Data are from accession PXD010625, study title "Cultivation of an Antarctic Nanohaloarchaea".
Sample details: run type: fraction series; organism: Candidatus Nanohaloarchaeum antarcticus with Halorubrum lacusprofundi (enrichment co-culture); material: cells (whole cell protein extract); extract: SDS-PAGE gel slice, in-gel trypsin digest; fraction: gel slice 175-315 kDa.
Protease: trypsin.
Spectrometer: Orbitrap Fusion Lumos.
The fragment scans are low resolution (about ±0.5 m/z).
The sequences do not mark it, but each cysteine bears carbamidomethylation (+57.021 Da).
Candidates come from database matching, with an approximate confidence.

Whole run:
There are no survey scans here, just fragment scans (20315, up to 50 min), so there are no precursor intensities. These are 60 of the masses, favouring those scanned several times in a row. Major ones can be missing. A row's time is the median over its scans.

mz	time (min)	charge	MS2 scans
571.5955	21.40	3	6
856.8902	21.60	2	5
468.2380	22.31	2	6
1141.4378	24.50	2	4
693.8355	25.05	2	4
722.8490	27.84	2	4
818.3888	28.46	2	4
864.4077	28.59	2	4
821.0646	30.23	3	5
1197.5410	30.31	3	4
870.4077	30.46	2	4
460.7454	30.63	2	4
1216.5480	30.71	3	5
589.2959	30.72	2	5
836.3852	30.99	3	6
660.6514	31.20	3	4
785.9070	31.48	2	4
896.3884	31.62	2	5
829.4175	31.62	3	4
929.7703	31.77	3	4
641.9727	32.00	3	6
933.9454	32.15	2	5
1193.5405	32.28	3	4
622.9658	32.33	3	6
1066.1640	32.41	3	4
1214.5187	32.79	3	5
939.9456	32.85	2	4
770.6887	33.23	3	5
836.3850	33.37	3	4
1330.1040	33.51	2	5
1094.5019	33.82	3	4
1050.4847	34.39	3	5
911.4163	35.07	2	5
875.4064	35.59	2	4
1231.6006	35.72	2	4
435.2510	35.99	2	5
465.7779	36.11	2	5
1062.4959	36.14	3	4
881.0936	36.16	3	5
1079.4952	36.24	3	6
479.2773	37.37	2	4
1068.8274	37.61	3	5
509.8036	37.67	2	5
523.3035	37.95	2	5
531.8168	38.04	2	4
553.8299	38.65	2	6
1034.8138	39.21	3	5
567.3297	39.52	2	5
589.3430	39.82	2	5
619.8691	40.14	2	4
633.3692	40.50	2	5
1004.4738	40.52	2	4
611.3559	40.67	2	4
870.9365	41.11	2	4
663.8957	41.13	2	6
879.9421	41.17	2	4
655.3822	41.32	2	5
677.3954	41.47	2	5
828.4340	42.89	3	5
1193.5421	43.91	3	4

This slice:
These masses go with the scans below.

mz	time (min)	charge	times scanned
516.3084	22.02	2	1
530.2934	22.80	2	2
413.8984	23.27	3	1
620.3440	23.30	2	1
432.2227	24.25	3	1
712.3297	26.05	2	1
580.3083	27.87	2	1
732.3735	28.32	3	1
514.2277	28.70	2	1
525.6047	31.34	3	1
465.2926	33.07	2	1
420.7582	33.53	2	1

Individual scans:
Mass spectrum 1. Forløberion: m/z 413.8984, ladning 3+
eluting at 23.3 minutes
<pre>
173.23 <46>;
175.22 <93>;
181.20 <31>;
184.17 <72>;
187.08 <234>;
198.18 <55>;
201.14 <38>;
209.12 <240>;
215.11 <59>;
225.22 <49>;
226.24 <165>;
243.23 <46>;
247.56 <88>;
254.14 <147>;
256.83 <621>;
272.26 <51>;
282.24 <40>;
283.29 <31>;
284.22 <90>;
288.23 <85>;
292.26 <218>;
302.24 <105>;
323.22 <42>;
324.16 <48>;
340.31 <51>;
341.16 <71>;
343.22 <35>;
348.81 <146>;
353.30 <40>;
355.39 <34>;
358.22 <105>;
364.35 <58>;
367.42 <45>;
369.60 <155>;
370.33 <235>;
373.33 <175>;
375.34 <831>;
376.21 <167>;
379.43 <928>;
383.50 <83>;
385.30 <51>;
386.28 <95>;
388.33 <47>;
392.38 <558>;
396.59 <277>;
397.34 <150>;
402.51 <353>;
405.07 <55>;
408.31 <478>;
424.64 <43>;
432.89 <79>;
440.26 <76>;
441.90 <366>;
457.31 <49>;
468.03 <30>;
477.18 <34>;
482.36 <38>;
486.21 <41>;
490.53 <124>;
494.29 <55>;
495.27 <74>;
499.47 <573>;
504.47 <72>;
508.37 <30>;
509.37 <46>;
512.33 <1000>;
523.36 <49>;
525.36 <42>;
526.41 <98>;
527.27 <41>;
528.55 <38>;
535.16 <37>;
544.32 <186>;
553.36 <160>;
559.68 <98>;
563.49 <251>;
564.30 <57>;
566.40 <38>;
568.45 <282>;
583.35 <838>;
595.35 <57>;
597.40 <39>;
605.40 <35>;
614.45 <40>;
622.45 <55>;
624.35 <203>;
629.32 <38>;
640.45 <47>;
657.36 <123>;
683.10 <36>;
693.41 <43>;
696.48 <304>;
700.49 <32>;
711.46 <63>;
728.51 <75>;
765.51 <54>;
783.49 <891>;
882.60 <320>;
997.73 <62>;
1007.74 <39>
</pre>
Peaks accounted for: y1 = 175.22, b2-H2O = 225.22, b2-NH3 = 226.24, b2 = 243.23, y4(2+) = 256.83, y2 = 288.23, y5(2+) = 292.26, b3-NH3 = 341.16, y6(2+) = 348.81, b3 = 358.22, y3 = 375.34, y3 isotope = 376.21, y7-H2O(2+) = 383.50, y7(2+) = 392.38, precursor-H2O(3+) = 408.31, b4-NH3 = 440.26, y8(2+) = 441.90, b4 = 457.31, y9-H2O(2+) = 490.53, y4-H2O = 494.29, y4-NH3 = 495.27, y9(2+) = 499.47, y4 = 512.33, b5 = 544.32, y10(2+) = 563.49, y5 = 583.35, b6 = 657.36, y6 = 696.48, b7 = 728.51, y7 = 783.49, y8 = 882.60
Candidates:
1. NKDVSLAHSLR [confident, 99%]

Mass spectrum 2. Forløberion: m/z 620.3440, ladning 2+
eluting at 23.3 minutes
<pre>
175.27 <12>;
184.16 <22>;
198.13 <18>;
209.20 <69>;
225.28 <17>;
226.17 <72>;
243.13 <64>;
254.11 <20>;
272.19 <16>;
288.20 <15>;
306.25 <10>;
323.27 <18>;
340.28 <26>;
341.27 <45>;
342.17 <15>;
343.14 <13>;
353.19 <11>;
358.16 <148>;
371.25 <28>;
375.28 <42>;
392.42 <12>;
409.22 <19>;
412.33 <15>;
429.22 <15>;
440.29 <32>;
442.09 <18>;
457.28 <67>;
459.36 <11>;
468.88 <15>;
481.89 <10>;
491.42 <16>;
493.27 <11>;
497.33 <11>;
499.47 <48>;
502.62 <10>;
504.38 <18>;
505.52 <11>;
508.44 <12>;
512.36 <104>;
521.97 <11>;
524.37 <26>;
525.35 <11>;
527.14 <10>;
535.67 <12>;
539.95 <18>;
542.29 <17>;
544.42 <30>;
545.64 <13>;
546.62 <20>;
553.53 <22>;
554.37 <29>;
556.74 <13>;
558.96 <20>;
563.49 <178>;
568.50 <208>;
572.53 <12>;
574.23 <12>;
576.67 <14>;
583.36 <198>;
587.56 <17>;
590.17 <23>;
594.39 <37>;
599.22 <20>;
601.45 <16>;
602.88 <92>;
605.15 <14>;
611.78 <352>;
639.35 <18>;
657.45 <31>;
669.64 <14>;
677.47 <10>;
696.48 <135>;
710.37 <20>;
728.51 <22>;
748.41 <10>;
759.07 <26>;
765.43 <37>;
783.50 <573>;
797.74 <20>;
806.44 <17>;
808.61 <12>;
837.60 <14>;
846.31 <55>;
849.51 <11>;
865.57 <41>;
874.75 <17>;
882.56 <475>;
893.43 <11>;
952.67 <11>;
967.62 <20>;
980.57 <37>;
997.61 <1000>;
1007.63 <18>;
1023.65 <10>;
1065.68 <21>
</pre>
Same neutral mass as scan 1, at another charge and at about the same time. The peaks in common include that scan's y3, y4, y5, y6, y7, y8, y9(2+) and y10(2+).
Peaks accounted for: b2-NH3 = 226.17, b2 = 243.13, b3-H2O = 340.28, b3-NH3 = 341.27, b3 = 358.16, y3 = 375.28, b4-NH3 = 440.29, b4 = 457.28, y9(2+) = 499.47, y4 = 512.36, b5 = 544.42, y10-H2O(2+) = 554.37, y10(2+) = 563.49, y5 = 583.36, precursor-H2O(2+) = 611.78, b6 = 657.45, y6 = 696.48, b7 = 728.51, y7-H2O = 765.43, y7 = 783.50, y8 = 882.56, y9-NH3 = 980.57, y9 = 997.61, b10 = 1065.68
Candidates:
1. NKDVSLAHSLR [confident, 99%]

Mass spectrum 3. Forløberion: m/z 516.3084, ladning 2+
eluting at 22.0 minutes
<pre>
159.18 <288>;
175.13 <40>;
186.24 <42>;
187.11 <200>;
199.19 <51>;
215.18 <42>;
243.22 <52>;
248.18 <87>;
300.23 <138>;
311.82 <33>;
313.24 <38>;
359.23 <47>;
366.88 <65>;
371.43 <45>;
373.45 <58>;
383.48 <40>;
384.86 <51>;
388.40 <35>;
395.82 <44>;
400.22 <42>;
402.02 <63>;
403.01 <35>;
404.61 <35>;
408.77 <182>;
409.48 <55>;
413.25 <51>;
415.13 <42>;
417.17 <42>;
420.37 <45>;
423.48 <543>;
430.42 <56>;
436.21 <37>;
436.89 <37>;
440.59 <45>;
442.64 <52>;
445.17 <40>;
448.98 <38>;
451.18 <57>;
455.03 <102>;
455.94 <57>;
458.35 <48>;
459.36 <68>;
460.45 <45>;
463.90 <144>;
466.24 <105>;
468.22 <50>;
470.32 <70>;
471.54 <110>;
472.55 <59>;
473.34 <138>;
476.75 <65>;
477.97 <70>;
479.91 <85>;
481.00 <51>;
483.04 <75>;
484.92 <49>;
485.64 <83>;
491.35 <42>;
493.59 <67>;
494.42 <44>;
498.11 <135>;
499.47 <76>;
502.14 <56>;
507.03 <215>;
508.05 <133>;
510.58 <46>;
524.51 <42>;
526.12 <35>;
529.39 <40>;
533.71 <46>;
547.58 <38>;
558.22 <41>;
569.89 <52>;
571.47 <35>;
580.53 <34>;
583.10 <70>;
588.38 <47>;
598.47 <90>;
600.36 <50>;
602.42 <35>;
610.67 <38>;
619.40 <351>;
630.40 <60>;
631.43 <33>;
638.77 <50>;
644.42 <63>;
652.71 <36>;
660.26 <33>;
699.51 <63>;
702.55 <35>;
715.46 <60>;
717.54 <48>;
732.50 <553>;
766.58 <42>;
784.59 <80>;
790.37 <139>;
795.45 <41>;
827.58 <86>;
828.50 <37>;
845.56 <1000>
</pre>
Peaks accounted for: a2 = 159.18, b2 = 187.11, y2 = 248.18, b3 = 300.23, y3-H2O = 359.23, b4 = 413.25, y7(2+) = 423.48, y8-H2O(2+) = 463.90, y5 = 619.40, y6-NH3 = 715.46, y6 = 732.50, b7 = 784.59, y7-H2O = 827.58, y7 = 845.56
Candidates:
1. SVLINKETK [fairly confident, 95%]

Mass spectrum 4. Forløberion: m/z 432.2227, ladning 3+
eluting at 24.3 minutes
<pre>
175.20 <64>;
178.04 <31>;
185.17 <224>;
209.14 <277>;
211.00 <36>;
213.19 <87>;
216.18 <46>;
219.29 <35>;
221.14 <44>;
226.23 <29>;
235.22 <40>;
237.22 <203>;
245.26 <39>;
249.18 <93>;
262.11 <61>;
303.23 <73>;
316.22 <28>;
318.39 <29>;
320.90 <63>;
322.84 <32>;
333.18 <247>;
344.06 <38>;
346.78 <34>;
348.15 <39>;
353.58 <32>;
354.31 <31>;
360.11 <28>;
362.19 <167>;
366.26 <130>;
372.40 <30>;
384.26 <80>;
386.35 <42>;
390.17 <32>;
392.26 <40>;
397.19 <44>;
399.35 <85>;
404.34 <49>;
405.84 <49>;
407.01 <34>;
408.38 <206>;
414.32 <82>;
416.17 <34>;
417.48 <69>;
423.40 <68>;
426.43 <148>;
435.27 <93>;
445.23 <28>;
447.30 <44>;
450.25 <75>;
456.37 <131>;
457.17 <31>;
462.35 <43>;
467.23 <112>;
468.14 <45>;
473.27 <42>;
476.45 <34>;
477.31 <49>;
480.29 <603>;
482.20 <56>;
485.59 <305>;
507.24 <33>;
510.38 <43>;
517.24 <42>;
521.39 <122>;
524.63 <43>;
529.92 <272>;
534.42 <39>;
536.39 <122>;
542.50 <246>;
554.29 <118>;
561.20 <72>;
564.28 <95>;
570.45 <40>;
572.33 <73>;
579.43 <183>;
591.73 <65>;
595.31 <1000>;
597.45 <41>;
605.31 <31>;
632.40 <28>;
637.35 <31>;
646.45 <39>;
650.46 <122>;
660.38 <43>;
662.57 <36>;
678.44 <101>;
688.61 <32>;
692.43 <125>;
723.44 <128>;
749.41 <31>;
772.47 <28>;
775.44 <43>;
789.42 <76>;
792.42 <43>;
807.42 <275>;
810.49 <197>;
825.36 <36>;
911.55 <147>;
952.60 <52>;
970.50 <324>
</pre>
Peaks accounted for: y1 = 175.20, a2 = 209.14, b2 = 237.22, y3 = 333.18, y6(2+) = 362.19, b3-H2O = 366.26, b3 = 384.26, b7-H2O(2+) = 399.35, b7(2+) = 408.38, precursor-H2O(3+) = 426.43, y8(2+) = 456.37, y4-H2O = 462.35, b4-H2O = 467.23, b4-H2O isotope = 468.14, y4 = 480.29, y9(2+) = 529.92, b5-H2O = 554.29, b5 = 572.33, y10(2+) = 579.43, y5 = 595.31, y6 = 723.44, y7 = 810.49, y8 = 911.55
Candidates:
1. HVFTSKDFASR [confident, 99%]

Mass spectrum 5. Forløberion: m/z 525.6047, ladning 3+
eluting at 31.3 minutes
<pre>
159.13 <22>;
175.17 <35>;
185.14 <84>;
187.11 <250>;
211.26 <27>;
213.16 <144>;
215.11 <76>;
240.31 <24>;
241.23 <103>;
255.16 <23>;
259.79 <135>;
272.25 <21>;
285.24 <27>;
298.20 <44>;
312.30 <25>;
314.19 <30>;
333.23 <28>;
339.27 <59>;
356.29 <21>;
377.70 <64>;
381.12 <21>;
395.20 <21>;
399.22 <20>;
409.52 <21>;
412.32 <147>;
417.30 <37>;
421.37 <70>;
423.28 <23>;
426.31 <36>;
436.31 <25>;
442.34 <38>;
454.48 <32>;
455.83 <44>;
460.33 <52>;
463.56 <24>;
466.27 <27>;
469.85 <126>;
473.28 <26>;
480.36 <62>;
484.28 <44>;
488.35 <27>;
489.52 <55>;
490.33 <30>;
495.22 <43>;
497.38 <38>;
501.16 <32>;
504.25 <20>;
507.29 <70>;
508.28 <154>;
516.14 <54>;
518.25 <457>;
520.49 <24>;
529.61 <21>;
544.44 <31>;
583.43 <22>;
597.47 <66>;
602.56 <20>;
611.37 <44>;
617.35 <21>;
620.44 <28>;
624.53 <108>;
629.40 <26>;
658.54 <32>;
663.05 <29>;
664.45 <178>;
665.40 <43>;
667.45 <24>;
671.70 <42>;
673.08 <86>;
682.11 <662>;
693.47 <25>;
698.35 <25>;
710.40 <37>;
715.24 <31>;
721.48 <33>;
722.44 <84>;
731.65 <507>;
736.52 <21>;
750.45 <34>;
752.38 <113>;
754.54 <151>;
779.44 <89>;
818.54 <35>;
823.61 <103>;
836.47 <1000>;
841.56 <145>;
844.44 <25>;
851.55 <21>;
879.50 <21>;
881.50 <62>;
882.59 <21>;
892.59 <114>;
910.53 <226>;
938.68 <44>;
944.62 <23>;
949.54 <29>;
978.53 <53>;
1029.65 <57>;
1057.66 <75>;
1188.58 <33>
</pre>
Peaks accounted for: y1 = 175.17, a2 = 185.14, b2 = 213.16, y4(2+) = 259.79, b7(2+) = 412.32, b8(2+) = 455.83, b4-H2O = 466.27, b4 = 484.28, y4 = 518.25, b5 = 597.47, y10(2+) = 624.53, y11-H2O(2+) = 673.08, y11(2+) = 682.11, y12-H2O(2+) = 722.44, y12(2+) = 731.65, y6 = 752.38, b7 = 823.61, y7 = 881.50, y7 isotope = 882.59, b8-H2O = 892.59, b8 = 910.53, y8 = 978.53, b9 = 1057.66
Candidates:
1. IVDRIPESFPMDR [confident, 99%]

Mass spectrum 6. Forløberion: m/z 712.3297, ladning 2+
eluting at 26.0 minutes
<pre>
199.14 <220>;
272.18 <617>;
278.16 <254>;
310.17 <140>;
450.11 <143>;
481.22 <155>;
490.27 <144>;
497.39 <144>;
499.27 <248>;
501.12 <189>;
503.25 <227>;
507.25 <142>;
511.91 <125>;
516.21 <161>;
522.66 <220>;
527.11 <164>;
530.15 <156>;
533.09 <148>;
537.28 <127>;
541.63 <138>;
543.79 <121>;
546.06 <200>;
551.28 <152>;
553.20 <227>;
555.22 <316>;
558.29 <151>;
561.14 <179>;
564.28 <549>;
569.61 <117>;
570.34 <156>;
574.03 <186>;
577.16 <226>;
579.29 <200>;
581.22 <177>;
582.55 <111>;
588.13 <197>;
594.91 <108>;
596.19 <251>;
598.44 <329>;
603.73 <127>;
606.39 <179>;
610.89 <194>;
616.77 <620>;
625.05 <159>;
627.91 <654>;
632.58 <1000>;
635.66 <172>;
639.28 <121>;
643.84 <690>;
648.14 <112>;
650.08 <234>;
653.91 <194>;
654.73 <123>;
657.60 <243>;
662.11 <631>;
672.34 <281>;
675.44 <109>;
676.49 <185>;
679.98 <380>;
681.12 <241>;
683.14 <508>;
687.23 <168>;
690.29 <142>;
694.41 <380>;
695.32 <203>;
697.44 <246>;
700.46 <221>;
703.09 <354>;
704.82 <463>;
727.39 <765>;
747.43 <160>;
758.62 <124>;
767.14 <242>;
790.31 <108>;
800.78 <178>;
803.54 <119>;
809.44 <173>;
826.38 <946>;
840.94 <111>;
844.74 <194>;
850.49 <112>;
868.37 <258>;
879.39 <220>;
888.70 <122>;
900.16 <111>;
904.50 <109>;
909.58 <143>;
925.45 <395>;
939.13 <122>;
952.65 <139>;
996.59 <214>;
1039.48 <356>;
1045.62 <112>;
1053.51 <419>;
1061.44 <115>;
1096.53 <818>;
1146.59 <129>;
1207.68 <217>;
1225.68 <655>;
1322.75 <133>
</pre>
Peaks accounted for: b2 = 199.14, y2 = 278.16, y4-NH3 = 490.27, y4 = 507.25, y5 = 564.28, b6 = 598.44, y12(2+) = 662.11, b7 = 697.44, precursor-H2O(2+) = 703.09, y6 = 727.39, y7 = 826.38, y9 = 1053.51, b11 = 1146.59, y11 = 1225.68, y12 = 1322.75
Candidates:
1. TPDGNIVYGNDMK [tentative, 50%]
2. TPDGNVIYGNDMK [doubtful, 20%]
Two adjacent residues could be the other way round.

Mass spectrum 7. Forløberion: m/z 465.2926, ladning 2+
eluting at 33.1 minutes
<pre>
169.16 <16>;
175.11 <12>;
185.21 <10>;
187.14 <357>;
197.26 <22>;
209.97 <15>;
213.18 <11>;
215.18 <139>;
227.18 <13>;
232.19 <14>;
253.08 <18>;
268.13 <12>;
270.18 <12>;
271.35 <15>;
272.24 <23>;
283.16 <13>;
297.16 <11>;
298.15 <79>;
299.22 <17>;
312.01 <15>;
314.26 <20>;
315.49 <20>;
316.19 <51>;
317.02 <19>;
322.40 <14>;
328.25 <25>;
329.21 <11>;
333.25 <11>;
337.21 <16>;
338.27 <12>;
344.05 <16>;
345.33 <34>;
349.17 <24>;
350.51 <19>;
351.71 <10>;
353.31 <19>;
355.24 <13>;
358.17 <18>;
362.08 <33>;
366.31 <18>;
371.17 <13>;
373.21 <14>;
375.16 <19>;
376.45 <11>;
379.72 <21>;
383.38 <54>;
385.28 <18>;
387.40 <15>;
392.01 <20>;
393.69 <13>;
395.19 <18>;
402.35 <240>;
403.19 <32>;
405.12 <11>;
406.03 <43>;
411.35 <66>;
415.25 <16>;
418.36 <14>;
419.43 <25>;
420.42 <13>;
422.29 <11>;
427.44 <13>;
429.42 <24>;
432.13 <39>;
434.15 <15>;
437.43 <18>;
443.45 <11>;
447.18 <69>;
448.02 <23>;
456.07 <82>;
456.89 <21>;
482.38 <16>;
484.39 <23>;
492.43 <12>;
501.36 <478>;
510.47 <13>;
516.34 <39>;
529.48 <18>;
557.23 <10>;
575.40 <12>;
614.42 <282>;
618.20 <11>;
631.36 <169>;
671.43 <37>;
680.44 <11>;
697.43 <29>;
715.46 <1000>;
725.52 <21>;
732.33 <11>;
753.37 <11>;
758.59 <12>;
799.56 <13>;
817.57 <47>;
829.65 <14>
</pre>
Peaks accounted for: a2 = 187.14, b2-H2O = 197.26, b2 = 215.18, b3-H2O = 298.15, b3 = 316.19, y3-NH3 = 328.25, y3 = 345.33, y4 = 402.35, y4 isotope = 403.19, b4-H2O = 411.35, b4 = 429.42, precursor-H2O(2+) = 456.07, y5-NH3 = 484.39, y5 = 501.36, y6 = 614.42, y7-H2O = 697.43, y7 = 715.46
Candidates:
1. TLTIVGLGR [confident, 99%]

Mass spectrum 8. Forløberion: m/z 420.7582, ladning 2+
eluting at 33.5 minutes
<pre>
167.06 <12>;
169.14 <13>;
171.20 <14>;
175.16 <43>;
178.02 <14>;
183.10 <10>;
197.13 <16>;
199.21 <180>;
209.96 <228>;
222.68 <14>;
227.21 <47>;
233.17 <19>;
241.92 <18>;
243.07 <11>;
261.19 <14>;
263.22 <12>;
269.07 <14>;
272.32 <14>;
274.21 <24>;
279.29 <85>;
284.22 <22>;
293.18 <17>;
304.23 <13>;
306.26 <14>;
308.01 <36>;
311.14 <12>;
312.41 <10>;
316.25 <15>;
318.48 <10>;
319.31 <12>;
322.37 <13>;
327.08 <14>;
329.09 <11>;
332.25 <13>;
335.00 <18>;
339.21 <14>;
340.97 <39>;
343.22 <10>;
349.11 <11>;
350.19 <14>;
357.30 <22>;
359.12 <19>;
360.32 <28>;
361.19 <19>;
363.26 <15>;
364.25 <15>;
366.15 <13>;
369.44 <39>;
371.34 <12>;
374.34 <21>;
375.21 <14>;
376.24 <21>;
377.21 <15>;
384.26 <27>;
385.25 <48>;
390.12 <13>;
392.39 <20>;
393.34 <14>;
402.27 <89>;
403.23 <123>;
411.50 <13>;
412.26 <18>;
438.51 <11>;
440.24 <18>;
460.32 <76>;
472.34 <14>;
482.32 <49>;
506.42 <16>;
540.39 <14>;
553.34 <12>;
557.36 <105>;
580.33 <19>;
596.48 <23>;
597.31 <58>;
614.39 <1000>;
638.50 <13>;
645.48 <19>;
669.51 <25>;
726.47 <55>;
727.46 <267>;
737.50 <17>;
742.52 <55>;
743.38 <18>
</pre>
Peaks accounted for: y1 = 175.16, a2 = 199.21, b2 = 227.21, y2 = 274.21, y4(2+) = 279.29, b3 = 284.22, y3 = 460.32, y4 = 557.36, y5-NH3 = 597.31, y5 = 614.39, y6 = 727.46
Candidates:
1. LLGPWVR [confident, 99%]

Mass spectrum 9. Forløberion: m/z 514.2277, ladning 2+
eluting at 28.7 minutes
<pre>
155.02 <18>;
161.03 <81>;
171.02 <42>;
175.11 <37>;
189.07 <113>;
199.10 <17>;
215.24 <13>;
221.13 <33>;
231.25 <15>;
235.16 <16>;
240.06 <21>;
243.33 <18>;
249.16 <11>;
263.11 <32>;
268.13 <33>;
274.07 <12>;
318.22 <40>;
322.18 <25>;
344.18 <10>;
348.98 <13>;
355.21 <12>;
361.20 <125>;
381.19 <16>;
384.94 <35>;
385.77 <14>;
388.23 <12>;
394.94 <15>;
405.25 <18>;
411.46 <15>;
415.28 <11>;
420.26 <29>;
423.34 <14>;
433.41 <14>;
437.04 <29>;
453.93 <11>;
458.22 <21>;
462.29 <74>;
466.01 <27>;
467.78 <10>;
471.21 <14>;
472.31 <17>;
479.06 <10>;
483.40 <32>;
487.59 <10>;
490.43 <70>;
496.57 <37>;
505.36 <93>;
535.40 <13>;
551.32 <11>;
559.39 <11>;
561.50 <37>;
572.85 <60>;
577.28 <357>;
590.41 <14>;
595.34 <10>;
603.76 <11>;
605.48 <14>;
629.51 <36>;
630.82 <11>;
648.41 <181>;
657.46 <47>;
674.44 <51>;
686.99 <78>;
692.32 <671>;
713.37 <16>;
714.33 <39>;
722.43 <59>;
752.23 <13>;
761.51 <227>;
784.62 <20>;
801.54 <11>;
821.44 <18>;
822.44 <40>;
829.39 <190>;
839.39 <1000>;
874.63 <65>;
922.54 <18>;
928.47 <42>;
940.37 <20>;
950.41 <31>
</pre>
Peaks accounted for: a2 = 161.03, b2-H2O = 171.02, y1 = 175.11, b2 = 189.07, b3-H2O = 318.22, y2 = 361.20, y6(2+) = 420.26, precursor-H2O(2+) = 505.36, y4 = 577.28, y5 = 692.32, y6-NH3 = 822.44, y6 = 839.39, y7 = 940.37
Candidates:
1. STFDSEWR [confident, 99%]

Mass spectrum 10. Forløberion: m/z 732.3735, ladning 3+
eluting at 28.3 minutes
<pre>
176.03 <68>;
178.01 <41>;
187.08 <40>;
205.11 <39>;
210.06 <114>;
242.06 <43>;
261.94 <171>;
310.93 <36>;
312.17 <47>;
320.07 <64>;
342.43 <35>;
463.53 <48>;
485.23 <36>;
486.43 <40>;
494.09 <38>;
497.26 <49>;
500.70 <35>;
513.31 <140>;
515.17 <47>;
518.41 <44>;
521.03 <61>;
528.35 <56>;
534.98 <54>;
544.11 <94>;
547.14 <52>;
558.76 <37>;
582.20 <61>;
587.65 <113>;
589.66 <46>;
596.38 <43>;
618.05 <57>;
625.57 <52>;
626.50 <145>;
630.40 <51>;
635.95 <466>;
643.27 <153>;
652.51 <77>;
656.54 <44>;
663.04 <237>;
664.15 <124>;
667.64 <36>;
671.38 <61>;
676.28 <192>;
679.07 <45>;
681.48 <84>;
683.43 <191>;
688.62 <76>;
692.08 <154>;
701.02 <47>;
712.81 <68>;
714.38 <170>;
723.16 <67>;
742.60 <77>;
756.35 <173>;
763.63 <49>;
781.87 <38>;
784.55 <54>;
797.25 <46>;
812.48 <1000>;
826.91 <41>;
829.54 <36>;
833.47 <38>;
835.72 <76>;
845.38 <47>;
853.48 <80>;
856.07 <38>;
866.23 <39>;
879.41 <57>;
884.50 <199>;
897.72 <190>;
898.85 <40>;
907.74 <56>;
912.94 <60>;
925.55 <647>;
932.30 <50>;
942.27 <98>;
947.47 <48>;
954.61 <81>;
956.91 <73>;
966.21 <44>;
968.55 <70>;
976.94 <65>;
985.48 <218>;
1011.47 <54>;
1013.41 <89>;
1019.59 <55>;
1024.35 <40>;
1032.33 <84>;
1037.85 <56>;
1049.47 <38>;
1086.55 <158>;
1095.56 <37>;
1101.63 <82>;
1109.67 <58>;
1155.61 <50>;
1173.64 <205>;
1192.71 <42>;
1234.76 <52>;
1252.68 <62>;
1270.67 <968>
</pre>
Peaks accounted for: b5 = 513.31, y4 = 528.35, y9(2+) = 544.11, y10(2+) = 587.65, b6 = 626.50, y11(2+) = 635.95, y5 = 643.27, b7 = 683.43, y6 = 756.35, b8 = 812.48, y7 = 884.50, b9 = 925.55, y8 = 985.48, y9 = 1086.55, b11 = 1109.67, y10 = 1173.64, b12-H2O = 1192.71, y11 = 1270.67
Candidates:
1. RVAADIGEIPSTTQIDEHSR [confident, 99%]

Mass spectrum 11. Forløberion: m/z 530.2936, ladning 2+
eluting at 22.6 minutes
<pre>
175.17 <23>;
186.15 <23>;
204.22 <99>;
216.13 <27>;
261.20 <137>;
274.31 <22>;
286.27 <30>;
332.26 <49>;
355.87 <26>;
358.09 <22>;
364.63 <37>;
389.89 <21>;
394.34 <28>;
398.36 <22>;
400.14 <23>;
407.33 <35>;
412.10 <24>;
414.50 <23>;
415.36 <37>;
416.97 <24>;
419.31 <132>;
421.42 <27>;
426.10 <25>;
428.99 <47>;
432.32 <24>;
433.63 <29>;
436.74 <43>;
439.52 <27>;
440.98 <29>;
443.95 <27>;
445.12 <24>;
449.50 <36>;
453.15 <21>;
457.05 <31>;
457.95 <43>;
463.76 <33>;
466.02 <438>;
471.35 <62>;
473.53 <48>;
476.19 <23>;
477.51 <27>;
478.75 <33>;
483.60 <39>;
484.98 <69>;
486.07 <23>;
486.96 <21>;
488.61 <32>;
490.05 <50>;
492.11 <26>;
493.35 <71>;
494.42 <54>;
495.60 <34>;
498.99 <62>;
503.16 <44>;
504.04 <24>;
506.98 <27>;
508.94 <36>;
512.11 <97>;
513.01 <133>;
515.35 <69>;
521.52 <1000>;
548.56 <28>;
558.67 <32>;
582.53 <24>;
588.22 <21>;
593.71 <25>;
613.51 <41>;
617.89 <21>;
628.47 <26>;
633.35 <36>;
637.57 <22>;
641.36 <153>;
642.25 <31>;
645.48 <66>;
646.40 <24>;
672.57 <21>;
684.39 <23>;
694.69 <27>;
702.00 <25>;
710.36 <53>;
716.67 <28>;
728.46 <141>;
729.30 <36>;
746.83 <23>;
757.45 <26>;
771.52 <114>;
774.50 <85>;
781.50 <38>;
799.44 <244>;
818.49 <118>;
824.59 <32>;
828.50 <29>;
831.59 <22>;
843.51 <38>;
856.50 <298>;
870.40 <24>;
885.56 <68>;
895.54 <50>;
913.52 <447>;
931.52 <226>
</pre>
Peaks accounted for: y2-H2O = 186.15, y2 = 204.22, y3 = 261.20, b2 = 286.27, y4 = 332.26, y5 = 419.31, y9(2+) = 466.02, y6-NH3 = 515.35, precursor-H2O(2+) = 521.52, b5 = 641.36, b5 isotope = 642.25, y7 = 645.48, y7 isotope = 646.40, b6 = 728.46, b6 isotope = 729.30, y8-NH3 = 757.45, a7 = 771.52, y8 = 774.50, b7-H2O = 781.50, b7 = 799.44, b8 = 856.50, b9-H2O = 895.54, b9 = 913.52
Candidates:
1. EREILSAGGK [confident, 99%]

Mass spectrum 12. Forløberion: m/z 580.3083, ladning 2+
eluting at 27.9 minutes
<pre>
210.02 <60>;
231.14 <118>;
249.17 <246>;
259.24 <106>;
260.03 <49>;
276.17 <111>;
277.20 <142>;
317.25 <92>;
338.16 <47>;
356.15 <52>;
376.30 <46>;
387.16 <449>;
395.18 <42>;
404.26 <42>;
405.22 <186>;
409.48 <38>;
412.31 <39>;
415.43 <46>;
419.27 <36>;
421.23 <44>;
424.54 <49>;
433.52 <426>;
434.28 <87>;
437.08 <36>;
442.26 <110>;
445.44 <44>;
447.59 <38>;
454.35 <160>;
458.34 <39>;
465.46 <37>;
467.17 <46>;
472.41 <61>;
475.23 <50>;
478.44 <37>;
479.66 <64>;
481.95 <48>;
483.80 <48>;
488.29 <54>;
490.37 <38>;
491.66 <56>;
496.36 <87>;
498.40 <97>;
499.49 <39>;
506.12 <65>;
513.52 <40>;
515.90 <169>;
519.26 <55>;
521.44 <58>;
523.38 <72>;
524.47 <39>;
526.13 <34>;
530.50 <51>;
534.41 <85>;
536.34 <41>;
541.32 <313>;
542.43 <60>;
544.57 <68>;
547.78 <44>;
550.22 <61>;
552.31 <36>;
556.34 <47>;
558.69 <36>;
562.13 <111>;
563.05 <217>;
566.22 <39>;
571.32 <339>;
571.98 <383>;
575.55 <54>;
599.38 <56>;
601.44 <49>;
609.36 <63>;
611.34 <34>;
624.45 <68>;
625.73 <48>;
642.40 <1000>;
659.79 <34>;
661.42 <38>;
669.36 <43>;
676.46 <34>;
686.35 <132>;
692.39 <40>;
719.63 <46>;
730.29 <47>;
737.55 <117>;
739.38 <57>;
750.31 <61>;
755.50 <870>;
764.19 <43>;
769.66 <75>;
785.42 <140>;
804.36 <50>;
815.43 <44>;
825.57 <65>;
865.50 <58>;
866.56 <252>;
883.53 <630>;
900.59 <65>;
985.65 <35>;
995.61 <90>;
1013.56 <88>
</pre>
Peaks accounted for: a2 = 249.17, b2-H2O = 259.24, b2 = 277.20, y3 = 317.25, b3-H2O = 387.16, b3 = 405.22, y8-H2O(2+) = 433.52, y4 = 454.35, a4 = 490.37, y9(2+) = 515.90, y5-H2O = 523.38, y5 = 541.32, y5 isotope = 542.43, precursor-H2O(2+) = 571.32, y6-H2O = 624.45, y6 = 642.40, y7-H2O = 737.55, y7 = 755.50, y8-H2O = 865.50, y8-NH3 = 866.56, y8 = 883.53, b9-H2O = 995.61, b9 = 1013.56
Candidates:
1. EFQITSHGLK [confident, 99%]

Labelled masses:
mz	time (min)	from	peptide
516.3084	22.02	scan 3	SVLINKETK
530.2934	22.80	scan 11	EREILSAGGK
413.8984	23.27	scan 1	NKDVSLAHSLR
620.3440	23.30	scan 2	NKDVSLAHSLR
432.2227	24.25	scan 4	HVFTSKDFASR
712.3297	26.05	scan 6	TPDGNIVYGNDMK (uncertain)
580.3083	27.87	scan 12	EFQITSHGLK
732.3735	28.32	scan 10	RVAADIGEIPSTTQIDEHSR
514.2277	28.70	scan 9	STFDSEWR
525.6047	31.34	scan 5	IVDRIPESFPMDR
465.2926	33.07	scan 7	TLTIVGLGR
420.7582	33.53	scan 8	LLGPWVR